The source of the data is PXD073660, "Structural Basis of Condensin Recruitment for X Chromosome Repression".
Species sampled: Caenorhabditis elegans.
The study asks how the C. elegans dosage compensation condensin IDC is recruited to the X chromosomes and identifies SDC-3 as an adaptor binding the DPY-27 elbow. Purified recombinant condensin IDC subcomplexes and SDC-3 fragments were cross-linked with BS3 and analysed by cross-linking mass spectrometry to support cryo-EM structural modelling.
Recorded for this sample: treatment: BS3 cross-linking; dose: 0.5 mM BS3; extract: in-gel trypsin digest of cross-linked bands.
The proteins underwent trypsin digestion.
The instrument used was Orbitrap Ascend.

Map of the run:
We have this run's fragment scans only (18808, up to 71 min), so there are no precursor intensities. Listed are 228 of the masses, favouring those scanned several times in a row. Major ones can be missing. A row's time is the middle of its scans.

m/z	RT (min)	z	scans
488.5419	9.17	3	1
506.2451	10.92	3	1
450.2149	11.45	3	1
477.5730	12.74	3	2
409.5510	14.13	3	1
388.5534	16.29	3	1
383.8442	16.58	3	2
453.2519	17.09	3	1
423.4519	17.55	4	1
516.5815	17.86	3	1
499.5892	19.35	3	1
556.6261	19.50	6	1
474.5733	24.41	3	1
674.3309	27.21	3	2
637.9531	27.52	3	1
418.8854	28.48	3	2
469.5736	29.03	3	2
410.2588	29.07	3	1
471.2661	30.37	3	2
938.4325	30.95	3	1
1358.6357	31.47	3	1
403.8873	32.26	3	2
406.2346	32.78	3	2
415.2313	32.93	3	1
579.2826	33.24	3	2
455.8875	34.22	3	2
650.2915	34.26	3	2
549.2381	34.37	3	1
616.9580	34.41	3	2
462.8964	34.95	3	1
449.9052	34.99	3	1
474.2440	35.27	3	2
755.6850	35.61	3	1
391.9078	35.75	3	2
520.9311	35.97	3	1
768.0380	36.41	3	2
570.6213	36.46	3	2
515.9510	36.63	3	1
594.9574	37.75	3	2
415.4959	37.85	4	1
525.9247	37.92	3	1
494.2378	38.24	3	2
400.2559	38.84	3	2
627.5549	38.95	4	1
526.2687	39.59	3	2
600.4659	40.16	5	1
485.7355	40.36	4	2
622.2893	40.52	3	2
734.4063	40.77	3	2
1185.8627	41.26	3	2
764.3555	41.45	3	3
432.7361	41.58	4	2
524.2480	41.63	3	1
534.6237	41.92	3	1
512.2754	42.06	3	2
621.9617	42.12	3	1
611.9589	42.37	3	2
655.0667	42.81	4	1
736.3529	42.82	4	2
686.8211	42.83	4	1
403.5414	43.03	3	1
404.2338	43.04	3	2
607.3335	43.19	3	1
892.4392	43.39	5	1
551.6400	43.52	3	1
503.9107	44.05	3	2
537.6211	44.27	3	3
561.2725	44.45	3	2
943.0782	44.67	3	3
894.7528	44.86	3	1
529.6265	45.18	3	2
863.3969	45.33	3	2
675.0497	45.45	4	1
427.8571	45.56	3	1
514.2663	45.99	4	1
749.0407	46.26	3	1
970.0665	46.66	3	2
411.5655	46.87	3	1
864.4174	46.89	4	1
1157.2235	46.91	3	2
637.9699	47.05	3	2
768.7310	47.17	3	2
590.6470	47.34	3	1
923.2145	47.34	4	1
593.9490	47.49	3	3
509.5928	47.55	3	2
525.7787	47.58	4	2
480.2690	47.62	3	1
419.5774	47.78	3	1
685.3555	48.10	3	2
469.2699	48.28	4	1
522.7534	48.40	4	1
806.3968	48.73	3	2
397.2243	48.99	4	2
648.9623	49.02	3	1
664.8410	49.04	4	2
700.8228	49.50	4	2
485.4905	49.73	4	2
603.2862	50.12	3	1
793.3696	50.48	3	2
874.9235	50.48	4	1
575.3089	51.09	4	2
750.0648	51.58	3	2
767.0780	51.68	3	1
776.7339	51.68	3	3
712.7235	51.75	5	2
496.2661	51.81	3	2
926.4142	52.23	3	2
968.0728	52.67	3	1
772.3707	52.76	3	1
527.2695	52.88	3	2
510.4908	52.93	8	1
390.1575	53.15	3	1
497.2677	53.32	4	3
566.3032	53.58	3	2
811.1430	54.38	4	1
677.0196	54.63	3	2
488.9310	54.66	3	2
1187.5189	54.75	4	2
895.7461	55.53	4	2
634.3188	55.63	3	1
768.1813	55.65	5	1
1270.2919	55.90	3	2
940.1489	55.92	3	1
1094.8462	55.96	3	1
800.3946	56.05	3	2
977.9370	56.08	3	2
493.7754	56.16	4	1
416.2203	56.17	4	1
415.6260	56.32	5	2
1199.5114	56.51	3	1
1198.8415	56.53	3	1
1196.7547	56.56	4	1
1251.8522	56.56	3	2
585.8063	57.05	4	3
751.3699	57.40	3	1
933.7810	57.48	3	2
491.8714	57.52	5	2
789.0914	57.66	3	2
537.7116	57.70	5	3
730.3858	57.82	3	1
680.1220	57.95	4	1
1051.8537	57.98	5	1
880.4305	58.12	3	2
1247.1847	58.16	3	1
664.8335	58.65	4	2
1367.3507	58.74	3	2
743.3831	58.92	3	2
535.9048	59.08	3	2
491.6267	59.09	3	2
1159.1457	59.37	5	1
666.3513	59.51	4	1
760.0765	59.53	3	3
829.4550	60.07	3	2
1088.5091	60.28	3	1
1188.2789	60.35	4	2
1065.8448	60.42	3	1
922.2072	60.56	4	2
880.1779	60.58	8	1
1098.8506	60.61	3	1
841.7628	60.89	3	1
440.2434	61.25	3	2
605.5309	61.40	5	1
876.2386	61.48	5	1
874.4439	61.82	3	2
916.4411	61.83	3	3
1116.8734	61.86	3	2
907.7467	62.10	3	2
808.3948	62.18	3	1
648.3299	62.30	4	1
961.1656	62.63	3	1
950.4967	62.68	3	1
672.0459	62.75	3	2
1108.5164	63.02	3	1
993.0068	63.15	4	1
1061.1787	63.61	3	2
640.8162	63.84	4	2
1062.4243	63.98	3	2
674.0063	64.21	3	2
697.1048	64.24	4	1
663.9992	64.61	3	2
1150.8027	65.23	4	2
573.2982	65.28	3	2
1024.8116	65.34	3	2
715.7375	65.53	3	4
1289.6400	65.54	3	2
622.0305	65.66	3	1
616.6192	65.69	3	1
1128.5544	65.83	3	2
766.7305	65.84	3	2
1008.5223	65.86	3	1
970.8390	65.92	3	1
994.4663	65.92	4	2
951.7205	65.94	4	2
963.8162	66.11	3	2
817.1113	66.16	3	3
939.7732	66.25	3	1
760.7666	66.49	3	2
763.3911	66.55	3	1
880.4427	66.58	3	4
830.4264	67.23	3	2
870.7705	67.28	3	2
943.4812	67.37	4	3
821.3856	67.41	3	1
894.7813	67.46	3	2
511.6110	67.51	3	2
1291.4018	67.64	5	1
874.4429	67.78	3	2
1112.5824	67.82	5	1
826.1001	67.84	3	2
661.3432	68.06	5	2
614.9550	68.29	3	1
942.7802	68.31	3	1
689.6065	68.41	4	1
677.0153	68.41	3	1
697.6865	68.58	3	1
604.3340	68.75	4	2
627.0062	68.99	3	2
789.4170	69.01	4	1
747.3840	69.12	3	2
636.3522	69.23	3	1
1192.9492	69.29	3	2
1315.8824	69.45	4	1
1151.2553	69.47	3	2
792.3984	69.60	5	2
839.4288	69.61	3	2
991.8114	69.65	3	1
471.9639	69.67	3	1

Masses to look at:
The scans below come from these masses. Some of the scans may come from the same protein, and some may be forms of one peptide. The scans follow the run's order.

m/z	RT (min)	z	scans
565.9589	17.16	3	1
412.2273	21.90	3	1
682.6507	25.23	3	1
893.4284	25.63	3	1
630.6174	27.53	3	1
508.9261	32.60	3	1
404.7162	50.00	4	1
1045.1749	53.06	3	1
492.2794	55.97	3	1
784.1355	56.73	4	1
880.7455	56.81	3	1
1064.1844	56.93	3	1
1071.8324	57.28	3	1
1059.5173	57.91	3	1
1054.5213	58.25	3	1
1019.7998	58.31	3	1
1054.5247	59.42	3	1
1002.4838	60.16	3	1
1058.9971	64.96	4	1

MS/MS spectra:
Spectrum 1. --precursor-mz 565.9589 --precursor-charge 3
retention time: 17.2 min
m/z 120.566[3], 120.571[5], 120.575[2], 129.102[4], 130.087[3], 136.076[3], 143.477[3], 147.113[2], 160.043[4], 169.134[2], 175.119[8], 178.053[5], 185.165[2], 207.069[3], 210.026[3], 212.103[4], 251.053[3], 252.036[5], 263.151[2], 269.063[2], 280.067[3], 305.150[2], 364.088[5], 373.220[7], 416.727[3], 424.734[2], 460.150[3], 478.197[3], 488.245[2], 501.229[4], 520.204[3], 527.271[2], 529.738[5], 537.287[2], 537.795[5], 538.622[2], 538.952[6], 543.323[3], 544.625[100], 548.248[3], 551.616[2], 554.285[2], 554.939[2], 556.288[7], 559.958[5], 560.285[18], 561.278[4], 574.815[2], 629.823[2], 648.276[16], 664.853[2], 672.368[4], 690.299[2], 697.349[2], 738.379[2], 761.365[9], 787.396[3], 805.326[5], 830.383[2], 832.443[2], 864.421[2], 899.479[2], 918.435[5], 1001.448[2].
Annotated peaks: none made
Possible identities: unknown

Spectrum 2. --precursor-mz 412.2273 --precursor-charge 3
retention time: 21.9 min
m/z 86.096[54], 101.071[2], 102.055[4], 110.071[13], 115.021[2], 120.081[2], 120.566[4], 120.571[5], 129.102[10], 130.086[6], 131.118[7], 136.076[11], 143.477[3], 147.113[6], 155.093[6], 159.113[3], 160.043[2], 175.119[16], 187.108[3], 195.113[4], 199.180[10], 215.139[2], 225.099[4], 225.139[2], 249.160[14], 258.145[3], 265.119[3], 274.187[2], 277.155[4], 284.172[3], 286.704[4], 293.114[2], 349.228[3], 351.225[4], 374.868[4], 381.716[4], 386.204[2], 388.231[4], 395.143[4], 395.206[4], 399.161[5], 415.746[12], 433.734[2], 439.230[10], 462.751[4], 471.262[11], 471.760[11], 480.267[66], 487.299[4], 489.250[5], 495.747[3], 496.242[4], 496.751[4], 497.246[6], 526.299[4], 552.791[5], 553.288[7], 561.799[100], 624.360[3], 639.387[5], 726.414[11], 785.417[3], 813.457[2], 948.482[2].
Annotated peaks: none made
Possible identities: no peptide assigned

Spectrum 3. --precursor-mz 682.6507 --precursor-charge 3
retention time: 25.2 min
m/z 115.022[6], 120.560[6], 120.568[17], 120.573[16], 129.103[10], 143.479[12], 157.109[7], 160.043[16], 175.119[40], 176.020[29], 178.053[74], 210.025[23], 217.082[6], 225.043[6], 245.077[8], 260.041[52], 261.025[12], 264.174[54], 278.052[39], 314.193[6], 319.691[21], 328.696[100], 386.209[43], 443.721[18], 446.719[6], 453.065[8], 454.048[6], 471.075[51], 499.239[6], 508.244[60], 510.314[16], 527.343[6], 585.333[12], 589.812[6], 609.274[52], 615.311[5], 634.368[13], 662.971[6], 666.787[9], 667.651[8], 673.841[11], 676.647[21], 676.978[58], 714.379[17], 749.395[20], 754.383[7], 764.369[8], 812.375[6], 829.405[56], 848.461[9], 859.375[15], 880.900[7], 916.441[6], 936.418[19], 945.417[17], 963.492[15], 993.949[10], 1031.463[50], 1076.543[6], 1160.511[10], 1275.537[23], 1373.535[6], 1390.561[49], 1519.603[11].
Annotated peaks: y5++ = 328.696; y8++ = 508.244; p-NH3+++ = 676.978; b7 = 829.405; y4++ = 264.174; y10++ = 609.274; b9 = 1031.463; b12 = 1390.561; y6++ = 386.209; y1 = 175.119; b11 = 1275.537; y5-H2O++ = 319.691; p-H2O+++ = 676.647; b16++ = 936.418; y7++ = 443.721; y16++ = 945.417; b6 = 714.379; y4-NH3 = 510.314; b5 = 585.333; b13 = 1519.603; b10 = 1160.511; y11++ = 666.787; internal-ED = 245.077; y1-H2O = 157.109; y6-NH3 = 754.383; y15++ = 880.900; internal-ED-CO = 217.082; b7-NH3 = 812.375; y8-H2O++ = 499.239; y2-NH3 = 314.193; b8 = 916.441; y4 = 527.343; b12-NH3 = 1373.535
Possible identities:
1) RELSVEDSDEDDEPVRR [99%]

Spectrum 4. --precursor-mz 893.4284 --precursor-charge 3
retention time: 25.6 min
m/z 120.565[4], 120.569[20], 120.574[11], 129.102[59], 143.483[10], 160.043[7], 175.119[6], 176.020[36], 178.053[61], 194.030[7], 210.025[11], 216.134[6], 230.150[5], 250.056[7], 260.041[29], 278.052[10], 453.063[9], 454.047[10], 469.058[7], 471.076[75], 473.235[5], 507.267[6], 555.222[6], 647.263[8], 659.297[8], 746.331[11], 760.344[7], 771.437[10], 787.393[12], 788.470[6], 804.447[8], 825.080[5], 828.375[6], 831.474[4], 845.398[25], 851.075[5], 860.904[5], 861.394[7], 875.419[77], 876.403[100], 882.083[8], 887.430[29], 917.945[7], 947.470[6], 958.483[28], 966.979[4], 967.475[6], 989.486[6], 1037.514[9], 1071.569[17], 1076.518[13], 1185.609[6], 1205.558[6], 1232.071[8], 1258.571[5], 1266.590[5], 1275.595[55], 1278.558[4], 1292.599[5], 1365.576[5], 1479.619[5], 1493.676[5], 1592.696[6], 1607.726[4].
Annotated peaks: y1-H2O = 129.102; y22++ = 1275.595; p-H2O+++ = 887.430; y18++ = 1076.518; y21++ = 1232.071; y11++ = 659.297; b2 = 216.134; y4 = 507.267; b22++ = 1266.590
Possible identities:
1) KSDPVVSYRETVQSESNQIC(cam)LSK and an aluminium ion in place of three protons (+23.958 Da), position not fixed by the fragments [40%]

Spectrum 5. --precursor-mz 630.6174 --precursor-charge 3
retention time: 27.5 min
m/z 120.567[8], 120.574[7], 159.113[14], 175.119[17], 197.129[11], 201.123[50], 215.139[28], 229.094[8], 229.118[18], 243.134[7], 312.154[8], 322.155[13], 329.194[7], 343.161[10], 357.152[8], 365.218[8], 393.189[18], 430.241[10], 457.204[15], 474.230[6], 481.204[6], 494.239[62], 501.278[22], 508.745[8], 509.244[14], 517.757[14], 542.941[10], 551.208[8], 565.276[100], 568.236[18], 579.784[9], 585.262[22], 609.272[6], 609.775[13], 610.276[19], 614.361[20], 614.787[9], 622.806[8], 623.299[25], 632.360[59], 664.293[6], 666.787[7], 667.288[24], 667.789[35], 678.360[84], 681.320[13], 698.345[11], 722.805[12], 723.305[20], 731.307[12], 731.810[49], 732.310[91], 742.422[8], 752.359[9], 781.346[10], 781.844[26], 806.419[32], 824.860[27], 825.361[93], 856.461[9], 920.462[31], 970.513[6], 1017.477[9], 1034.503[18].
Compared with scan 3, the neutral mass is about 156.10 Da lighter. Recurring here: scan 3's y1, y10++ and y11++.
Annotated peaks: a2 = 215.139; y1 = 175.119; y12++ = 731.307; b3-H2O = 312.154; b2 = 243.134; y11++ = 666.787; y10++ = 609.272
Possible identities:
1) ELSVEDSDEDDEPVRR [90%]

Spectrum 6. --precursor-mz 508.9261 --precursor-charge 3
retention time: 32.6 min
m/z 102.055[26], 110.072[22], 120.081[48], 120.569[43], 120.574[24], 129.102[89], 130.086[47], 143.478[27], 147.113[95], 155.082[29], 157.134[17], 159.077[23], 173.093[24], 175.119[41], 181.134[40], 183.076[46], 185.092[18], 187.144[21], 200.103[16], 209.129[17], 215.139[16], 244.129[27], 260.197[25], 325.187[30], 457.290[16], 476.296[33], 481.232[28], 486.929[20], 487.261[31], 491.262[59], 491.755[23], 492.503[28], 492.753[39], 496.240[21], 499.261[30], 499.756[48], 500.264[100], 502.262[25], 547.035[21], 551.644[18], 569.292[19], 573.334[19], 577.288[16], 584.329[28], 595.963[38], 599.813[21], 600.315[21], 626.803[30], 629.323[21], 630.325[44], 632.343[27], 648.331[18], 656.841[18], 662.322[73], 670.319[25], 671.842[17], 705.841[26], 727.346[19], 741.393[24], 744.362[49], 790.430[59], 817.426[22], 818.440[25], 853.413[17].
Annotated peaks: none made
Possible identities: no peptide assigned

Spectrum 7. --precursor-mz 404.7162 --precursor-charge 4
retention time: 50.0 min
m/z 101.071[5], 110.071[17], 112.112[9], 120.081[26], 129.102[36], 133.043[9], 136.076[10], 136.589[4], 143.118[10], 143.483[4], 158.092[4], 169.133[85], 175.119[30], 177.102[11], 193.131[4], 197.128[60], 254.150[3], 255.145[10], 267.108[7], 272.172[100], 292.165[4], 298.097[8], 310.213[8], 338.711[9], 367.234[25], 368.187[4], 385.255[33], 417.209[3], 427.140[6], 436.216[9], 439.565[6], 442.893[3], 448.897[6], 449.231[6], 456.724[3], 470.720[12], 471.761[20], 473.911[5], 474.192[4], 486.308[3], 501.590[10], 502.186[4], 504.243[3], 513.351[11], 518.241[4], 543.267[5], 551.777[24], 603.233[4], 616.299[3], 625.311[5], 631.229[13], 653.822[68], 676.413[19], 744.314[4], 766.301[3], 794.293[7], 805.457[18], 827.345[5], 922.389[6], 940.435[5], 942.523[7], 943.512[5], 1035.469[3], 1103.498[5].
Annotated peaks: y2 = 272.172; y3 = 385.255; y1 = 175.119; y8++ = 471.761; y4 = 513.351; y2-NH3 = 255.145; y8 = 942.523; b11 = 1103.498; y2++ = 136.589; y3++ = 193.131; y1-NH3 = 158.092; b12++ = 616.299
Possible identities:
1) VLAESSSSNPMKLPR [90%]

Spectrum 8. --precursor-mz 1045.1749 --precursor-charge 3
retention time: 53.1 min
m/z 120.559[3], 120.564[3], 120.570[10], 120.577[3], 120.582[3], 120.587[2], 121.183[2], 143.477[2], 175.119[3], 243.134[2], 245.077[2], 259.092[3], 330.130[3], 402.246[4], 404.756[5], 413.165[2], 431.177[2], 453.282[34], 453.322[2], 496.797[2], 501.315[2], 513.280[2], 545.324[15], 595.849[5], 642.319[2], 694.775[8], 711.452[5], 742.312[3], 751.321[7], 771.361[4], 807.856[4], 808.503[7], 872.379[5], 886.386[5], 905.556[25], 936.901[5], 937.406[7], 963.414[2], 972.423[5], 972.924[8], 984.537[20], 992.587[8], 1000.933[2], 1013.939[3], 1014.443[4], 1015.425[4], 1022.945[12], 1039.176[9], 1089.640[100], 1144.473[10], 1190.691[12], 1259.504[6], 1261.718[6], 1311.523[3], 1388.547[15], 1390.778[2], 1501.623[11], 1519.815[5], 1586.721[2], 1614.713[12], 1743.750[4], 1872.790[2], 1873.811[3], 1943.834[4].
Annotated peaks: y10 = 1089.640; y8++ = 453.282; y8 = 905.556; y10++ = 545.324; b11 = 1388.547; b13 = 1614.713; y11 = 1190.691; b17++ = 1022.945; b12 = 1501.623; b9 = 1144.473; p-H2O+++ = 1039.176; y9 = 992.587; b16++ isotope = 972.924; b11++ = 694.775; y7 = 808.503; b15++ isotope = 937.406; b12++ = 751.321; b10 = 1259.504; y12 = 1261.718; b16++ = 972.423; y11++ = 595.849; b15++ = 936.901; b14++ = 872.379; y7++ = 404.756; b7 = 886.386; y6 = 711.452; y14 = 1519.815; b8 = 1015.425; b14 = 1743.750; b17-NH3++ = 1014.443; b16 = 1943.834; y3 = 402.246; b13++ = 807.856; b6 = 771.361; internal-EE = 259.092; b17-H2O++ = 1013.939; y1 = 175.119; internal-EEA = 330.130; b12-H2O++ = 742.312; y4 = 501.315; b16-H2O++ = 963.414; b15 = 1872.790; internal-EEAT = 431.177; y13 = 1390.778; internal-EL = 243.134; y9++ = 496.797; b5 = 642.319; internal-ED = 245.077; a13 = 1586.721; b4 = 513.280
Possible identities:
1) RQVEEEDEEDELIEEATPSPPPIVVQR [99%]

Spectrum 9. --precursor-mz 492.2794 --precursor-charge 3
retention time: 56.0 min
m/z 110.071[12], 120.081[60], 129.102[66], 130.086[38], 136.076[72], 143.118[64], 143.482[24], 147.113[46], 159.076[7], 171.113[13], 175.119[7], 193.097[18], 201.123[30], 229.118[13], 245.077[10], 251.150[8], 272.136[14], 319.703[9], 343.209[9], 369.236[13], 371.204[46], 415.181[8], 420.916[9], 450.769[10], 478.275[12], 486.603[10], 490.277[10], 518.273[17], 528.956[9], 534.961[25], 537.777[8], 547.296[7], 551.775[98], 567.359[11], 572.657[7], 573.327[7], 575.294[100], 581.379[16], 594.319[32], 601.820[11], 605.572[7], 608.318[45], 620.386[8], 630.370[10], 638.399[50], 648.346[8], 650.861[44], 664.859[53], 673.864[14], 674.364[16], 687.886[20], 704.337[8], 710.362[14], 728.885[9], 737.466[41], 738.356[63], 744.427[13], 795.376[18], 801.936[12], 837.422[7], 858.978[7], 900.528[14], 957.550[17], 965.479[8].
Annotated peaks: none made
Possible identities: not identified

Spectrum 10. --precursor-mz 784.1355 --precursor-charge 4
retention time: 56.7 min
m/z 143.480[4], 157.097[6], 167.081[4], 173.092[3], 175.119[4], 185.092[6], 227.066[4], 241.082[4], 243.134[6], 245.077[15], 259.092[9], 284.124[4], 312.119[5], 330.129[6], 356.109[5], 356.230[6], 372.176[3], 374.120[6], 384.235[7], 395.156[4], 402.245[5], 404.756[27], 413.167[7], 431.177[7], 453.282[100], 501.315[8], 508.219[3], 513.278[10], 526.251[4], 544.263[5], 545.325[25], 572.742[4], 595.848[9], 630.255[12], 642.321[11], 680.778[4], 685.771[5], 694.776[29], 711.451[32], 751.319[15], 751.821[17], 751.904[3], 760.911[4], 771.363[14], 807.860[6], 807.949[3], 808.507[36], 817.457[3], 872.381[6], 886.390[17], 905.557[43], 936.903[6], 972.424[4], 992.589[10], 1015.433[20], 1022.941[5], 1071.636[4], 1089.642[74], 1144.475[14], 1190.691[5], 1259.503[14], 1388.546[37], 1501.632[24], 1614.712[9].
Same neutral mass as scan 8, at another charge, but 4 min later. The peaks in common include that scan's y7++, y8, y8++, y9, y10, y10++, y11 and y11++.
Annotated peaks: y8++ = 453.282; y10 = 1089.642; y8 = 905.557; b11 = 1388.546; y7 = 808.507; y6 = 711.451; b11++ = 694.776; y7++ = 404.756; y10++ = 545.325; b12 = 1501.632; b8 = 1015.433; b7 = 886.390; b12++ isotope = 751.821; internal-ED = 245.077; b12++ = 751.319; b10 = 1259.503; b6 = 771.363; b9 = 1144.475; b10++ = 630.255; b5 = 642.321; y9 = 992.589; b4 = 513.278; y11++ = 595.848; b13 = 1614.712; internal-EE = 259.092; y4 = 501.315; internal-EEAT = 431.177; b3 = 384.235; internal-PS = 185.092; internal-EL = 243.134; b14++ = 872.381; internal-EEA = 330.129; internal-PS-CO = 157.097; b13++ = 807.860; b15++ = 936.903; internal-EED = 374.120; y6++ = 356.230; b17++ = 1022.941; y11 = 1190.691; y3 = 402.245; b11-H2O++ = 685.771; internal-EED-H2O = 356.109; internal-EEA-H2O = 312.119; y1 = 175.119; y10-H2O = 1071.636; internal-EE-H2O = 241.082; b9++ = 572.742; internal-PS-H2O = 167.081; b16++ = 972.424; internal-ED-H2O = 227.066; internal-IEE = 372.176; internal-AT = 173.092; y14-NH3++ = 751.904; b8++ = 508.219; y15-H2O++ = 807.949
Possible identities:
1) RQVEEEDEEDELIEEATPSPPPIVVQR [99%]

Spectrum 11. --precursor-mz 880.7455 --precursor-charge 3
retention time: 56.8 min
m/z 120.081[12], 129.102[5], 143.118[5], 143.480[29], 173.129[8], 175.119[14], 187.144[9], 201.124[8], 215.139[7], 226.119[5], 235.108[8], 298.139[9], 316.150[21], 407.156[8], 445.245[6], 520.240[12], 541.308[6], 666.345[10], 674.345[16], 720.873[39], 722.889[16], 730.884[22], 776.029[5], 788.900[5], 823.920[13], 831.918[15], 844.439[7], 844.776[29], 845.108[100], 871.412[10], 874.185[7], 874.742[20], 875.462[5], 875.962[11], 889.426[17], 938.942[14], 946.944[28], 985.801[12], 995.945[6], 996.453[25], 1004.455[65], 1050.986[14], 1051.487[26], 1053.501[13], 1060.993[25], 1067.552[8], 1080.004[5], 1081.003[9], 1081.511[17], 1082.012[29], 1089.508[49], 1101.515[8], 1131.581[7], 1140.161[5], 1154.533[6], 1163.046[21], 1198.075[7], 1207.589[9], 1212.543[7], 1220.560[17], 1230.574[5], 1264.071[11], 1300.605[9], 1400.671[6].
Annotated peaks: none made
Possible identities: none found

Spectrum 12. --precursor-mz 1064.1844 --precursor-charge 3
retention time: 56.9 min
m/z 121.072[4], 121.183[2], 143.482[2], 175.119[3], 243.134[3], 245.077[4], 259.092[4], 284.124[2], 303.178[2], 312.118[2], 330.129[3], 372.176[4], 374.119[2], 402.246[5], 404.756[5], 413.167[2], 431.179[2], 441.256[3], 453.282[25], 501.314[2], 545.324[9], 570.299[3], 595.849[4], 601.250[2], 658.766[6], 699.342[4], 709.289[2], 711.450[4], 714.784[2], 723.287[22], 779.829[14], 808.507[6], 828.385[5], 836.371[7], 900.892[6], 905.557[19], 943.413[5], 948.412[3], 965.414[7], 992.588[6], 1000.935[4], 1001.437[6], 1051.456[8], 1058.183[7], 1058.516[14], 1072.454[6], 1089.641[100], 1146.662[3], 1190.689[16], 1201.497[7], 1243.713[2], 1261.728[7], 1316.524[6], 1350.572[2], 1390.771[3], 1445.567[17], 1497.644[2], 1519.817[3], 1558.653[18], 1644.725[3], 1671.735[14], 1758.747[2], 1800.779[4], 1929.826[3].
Annotated peaks: y10 = 1089.641; y8++ = 453.282; b11++ = 723.287; y8 = 905.557; b12 = 1558.653; b11 = 1445.567; y11 = 1190.689; p-NH3+++ = 1058.516; b13 = 1671.735; b12++ = 779.829; y10++ = 545.324; b17++ = 1051.456; b9 = 1201.497; b15++ = 965.414; p-H2O+++ = 1058.183; b13++ = 836.371; y12 = 1261.728; b14++ = 900.892; b10 = 1316.524; y9 = 992.588; b10++ = 658.766; b8 = 1072.454; b16++ isotope = 1001.437; y7 = 808.507; y7++ = 404.756; y3 = 402.246; b6 = 828.385; b7 = 943.413; y6 = 711.450; internal-EE = 259.092; b14 = 1800.779; b16++ = 1000.935; b5 = 699.342; internal-ED = 245.077; y11++ = 595.849; internal-IEE = 372.176; internal-EL = 243.134; b4 = 570.299; y14 = 1519.817; internal-EEA = 330.129; b3 = 441.256; b15 = 1929.826; y13 = 1390.771; y1 = 175.119; y4 = 501.314; y2 = 303.178; internal-EEAT = 431.179; y12-H2O = 1243.713; b9++ = 601.250; internal-EED = 374.119; internal-EEA-H2O = 312.118
Possible identities:
1) (cam)-RQVEEEDEEDELIEEATPSPPPIVVQR [20%]
2) RQVE(cam)EEDEEDELIEEATPSPPPIVVQR [15%]
The fragments leave the site open.

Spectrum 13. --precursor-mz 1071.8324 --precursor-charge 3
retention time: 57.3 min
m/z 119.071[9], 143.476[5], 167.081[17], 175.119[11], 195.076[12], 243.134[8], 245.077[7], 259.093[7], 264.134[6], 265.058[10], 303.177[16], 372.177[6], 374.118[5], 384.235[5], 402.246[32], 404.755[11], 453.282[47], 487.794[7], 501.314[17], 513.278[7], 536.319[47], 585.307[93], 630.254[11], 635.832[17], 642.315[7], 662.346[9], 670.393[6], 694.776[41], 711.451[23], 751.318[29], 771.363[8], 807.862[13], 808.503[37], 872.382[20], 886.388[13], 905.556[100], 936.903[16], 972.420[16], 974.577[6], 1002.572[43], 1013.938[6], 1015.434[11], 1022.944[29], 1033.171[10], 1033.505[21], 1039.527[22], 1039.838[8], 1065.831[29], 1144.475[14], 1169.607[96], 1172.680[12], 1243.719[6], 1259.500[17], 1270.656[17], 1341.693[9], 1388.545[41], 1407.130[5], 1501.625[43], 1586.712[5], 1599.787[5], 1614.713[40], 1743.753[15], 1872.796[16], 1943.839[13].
Relative to scan 10, the neutral mass is about 79.96 Da heavier. Recurring here: that scan's y1, y3, y4, y6, y7, y7++, y8 and y8++. Shifted by that mass, divided by the ion's charge: scan 10's y10 to 1169.607, y10++ to 585.307, y11 to 1270.656, y11++ to 635.832.
Annotated peaks: y8 = 905.556; y10 = 1169.607; y10++ = 585.307; y8++ = 453.282; y10-H3PO4++ = 536.319; b12 = 1501.625; b11++ = 694.776; b11 = 1388.545; b13 = 1614.713; y7 = 808.503; y3 = 402.246; b17++ = 1022.944; b12++ = 751.318; p-H2O+++ = 1065.831; y6 = 711.451; b14++ = 872.382; y11++ = 635.832; b10 = 1259.500; y11 = 1270.656; y4 = 501.314; b16++ = 972.420; y2 = 303.177; b15 = 1872.796; b15++ = 936.903; b14 = 1743.753; b9 = 1144.475; b7 = 886.388; b13++ = 807.862; b16 = 1943.839; y11-H3PO4 = 1172.680; y7++ = 404.755; b8 = 1015.434; b10++ = 630.254; y1 = 175.119; internal-PS(ph) = 265.058; y12 = 1341.693; y12-H2O++ = 662.346; internal-EL = 243.134; b6 = 771.363; internal-EE = 259.093; internal-ED = 245.077; b4 = 513.278; y9-H3PO4++ = 487.794; b5 = 642.315; y12-H3PO4 = 1243.719; y9-H3PO4 = 974.577; internal-IEE = 372.177; b17-H2O++ = 1013.938; a13 = 1586.712; internal-EED = 374.118; y14 = 1599.787; b3 = 384.235
Possible identities:
1) RQVEEEDEEDELIEEATPS(ph)PPPIVVQR [99%]

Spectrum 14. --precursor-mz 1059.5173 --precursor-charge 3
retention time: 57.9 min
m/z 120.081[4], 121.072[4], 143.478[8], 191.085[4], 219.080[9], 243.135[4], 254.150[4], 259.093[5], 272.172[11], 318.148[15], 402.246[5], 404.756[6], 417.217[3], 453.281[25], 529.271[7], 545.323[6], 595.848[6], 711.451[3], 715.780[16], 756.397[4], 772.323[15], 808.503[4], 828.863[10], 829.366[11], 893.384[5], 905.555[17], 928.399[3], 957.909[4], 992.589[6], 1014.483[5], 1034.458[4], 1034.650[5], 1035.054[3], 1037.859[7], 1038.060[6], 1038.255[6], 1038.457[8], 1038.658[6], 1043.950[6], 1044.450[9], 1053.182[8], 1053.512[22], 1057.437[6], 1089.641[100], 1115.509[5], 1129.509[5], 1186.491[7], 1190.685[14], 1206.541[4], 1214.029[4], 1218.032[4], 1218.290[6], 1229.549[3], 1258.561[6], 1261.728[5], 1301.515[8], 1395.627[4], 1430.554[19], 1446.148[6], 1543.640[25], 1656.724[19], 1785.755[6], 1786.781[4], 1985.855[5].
Annotated peaks: y10 = 1089.641; y8++ = 453.281; p-H2O+++ = 1053.512; y8 = 905.555; y11 = 1190.685; b13++ = 829.366; b17++ = 1044.450; y7++ = 404.756; y9 = 992.589; y11++ = 595.848; y10++ = 545.323; y3 = 402.246; y12 = 1261.728; internal-EE = 259.093; y7 = 808.503; internal-EL = 243.135; y6 = 711.451
Possible identities:
1) (carb)-RQVEEEDEEDELIEEATPSPPPIVVQR [30%]

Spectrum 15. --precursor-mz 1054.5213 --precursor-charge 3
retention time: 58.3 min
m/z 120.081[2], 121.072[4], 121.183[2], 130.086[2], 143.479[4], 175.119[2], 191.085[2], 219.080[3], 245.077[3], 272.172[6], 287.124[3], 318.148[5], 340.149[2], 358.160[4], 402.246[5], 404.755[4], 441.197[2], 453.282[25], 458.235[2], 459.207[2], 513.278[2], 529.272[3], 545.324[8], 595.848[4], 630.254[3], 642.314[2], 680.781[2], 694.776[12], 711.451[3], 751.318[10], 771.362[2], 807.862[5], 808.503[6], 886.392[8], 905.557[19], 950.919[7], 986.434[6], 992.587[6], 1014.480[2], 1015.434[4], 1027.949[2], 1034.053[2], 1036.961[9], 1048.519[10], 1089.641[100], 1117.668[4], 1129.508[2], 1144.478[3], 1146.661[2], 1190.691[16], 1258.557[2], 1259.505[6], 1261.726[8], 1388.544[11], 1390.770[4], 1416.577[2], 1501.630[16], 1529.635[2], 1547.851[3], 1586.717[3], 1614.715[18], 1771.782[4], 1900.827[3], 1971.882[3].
Annotated peaks: none made
Possible identities: no peptide assigned

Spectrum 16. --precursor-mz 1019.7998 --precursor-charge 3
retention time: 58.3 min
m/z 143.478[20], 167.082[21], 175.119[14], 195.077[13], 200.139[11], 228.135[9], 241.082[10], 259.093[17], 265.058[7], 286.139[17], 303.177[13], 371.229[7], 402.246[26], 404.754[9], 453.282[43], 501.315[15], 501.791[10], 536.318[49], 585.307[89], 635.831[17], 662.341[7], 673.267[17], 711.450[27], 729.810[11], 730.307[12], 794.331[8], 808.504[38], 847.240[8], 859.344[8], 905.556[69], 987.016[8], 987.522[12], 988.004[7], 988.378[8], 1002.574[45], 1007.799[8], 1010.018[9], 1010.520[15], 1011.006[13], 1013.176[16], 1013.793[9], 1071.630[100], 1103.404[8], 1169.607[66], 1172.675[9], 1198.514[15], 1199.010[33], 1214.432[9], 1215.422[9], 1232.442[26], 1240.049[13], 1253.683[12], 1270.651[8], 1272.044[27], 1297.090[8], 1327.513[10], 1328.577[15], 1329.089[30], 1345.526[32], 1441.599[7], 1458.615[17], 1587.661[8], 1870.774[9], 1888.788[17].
Against scan 13, this peptide measures about 156.10 Da lighter. Shared peaks include scan 13's y7, y7++, y8, y8++, y10, y10++, y11 and y11++. Moved by the same mass: scan 13's b3 to 228.135 (b2 here), b9 to 988.378 (b8 here), b10 to 1103.404 (b9 here), b11 to 1232.442 (b10 here), b12 to 1345.526 (b11 here).
Annotated peaks: y10-H3PO4 = 1071.630; y10++ = 585.307; y8 = 905.556; y10 = 1169.607; y10-H3PO4++ = 536.318; y8++ = 453.282; y7 = 808.504; b11 = 1345.526; y6 = 711.450; y3 = 402.246; b10 = 1232.442; b12 = 1458.615; y11++ = 635.831; internal-EE = 259.093; b16 = 1888.788; y4 = 501.315; y1 = 175.119; y2 = 303.177; a2 = 200.139; b11-H2O = 1327.513; internal-EE-H2O = 241.082; y7++ = 404.754; b10-NH3 = 1215.422; b10-H2O = 1214.432; b16-H2O = 1870.774; y11-H3PO4 = 1172.675; p-H2O+++ = 1013.793; b2 = 228.135; b13 = 1587.661; b8 = 988.378; y11 = 1270.651; b9 = 1103.404; y12-H2O++ = 662.341; internal-PS(ph) = 265.058
Possible identities:
1) QVEEEDEEDELIEEATPS(ph)PPPIVVQR [99%]

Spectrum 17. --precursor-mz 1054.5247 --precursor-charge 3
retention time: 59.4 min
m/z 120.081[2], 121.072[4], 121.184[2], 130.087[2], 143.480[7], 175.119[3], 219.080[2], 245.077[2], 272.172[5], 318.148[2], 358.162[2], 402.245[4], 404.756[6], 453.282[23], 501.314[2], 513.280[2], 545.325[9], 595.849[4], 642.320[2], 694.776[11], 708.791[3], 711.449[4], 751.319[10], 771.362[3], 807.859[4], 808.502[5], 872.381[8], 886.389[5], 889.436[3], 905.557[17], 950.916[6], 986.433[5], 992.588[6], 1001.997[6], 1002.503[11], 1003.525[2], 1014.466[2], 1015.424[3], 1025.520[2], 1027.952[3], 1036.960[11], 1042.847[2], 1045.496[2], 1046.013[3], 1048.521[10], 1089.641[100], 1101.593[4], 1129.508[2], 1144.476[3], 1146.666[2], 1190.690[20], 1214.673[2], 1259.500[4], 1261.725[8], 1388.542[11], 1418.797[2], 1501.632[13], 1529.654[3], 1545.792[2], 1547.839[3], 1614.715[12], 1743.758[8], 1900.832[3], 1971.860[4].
Annotated peaks: none made
Possible identities: unknown

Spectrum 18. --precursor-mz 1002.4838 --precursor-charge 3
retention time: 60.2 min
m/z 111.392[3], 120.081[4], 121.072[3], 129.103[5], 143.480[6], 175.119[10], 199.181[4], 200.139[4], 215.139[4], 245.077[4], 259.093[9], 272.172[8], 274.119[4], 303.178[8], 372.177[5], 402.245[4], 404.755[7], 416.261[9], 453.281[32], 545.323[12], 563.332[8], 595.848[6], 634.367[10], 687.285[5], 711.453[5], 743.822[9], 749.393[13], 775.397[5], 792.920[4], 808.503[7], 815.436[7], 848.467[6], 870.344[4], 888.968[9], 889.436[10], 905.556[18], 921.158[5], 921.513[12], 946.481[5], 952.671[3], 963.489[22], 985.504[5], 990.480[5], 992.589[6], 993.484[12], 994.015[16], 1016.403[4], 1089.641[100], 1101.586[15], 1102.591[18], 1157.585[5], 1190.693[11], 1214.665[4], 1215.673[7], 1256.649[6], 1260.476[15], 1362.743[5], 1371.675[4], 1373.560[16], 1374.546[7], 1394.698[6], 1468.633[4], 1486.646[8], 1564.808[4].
Relative to scan 16, the neutral mass is about 51.95 Da lighter. Shared peaks include that scan's y1, y2, y3, y6, y7, y7++, y8 and y8++.
Annotated peaks: y10 = 1089.641; y8++ = 453.281; y8 = 905.556; b11 = 1373.560; b10 = 1260.476; y10++ = 545.323; y11 = 1190.693; y1 = 175.119; internal-EE = 259.093; b12 = 1486.646; y2 = 303.178; y7++ = 404.755; y7 = 808.503; y9 = 992.589; y11++ = 595.848; y6 = 711.453; a1 = 129.103; internal-IEE = 372.177; internal-ED = 245.077; y3 = 402.245; b12-H2O = 1468.633; b8 = 1016.403; b7-NH3 = 870.344
Possible identities:
1) (me2)-QVEEEDEEDELIEEATPSPPPIVVQR [90%]

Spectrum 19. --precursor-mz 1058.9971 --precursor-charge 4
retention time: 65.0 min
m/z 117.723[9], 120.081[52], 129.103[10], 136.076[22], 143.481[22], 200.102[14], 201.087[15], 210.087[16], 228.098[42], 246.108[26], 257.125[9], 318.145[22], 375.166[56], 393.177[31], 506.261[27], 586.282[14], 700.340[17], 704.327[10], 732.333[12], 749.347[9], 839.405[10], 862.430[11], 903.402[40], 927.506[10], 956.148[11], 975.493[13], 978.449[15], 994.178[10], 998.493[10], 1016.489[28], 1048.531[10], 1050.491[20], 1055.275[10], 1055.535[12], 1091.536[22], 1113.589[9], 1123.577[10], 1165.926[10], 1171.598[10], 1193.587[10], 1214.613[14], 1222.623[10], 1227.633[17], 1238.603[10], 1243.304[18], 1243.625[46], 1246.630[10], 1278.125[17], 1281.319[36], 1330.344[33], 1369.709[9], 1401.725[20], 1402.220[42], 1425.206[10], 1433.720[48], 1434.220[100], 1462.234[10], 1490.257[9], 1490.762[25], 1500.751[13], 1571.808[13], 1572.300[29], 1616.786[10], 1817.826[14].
Annotated peaks: none made
Possible identities: none found

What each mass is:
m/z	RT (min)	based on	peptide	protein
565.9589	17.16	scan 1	unknown	-
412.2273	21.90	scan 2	unknown	-
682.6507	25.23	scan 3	RELSVEDSDEDDEPVRR	dpy-27
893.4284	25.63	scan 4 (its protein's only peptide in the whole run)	KSDPVVSYRETVQSESNQIC(cam)LSK plus an aluminium ion in place of three protons (+23.958 Da), site not determined (only a guess)	eef-2, if the peptide is right (rests on one peptide)
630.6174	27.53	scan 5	ELSVEDSDEDDEPVRR	dpy-27
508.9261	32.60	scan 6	unknown	-
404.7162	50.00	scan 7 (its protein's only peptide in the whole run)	VLAESSSSNPMKLPR	lrp-2 (rests on one peptide)
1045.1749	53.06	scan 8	RQVEEEDEEDELIEEATPSPPPIVVQR	dpy-27
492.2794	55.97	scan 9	unknown	-
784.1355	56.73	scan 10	RQVEEEDEEDELIEEATPSPPPIVVQR	dpy-27
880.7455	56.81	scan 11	unknown	-
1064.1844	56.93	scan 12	(cam)-RQVEEEDEEDELIEEATPSPPPIVVQR (only a guess)	dpy-27, if the peptide is right
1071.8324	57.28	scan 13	RQVEEEDEEDELIEEATPS(ph)PPPIVVQR	dpy-27
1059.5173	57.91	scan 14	(carb)-RQVEEEDEEDELIEEATPSPPPIVVQR (only a guess)	dpy-27, if the peptide is right
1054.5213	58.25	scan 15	unknown	-
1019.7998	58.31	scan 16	QVEEEDEEDELIEEATPS(ph)PPPIVVQR	dpy-27
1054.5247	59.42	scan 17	unknown	-
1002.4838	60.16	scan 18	(me2)-QVEEEDEEDELIEEATPSPPPIVVQR	dpy-27
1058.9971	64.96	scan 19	unknown	-

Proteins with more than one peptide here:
- Scans 3, 5, 8, 10, 13, 16 and 18: 4 peptides of Chromosome condensation protein dpy-27 (dpy-27, P48996). These scans cover residues 1416-1432 and 1436-1462 of its 1469 residues. Scans 12 and 14 may belong here too.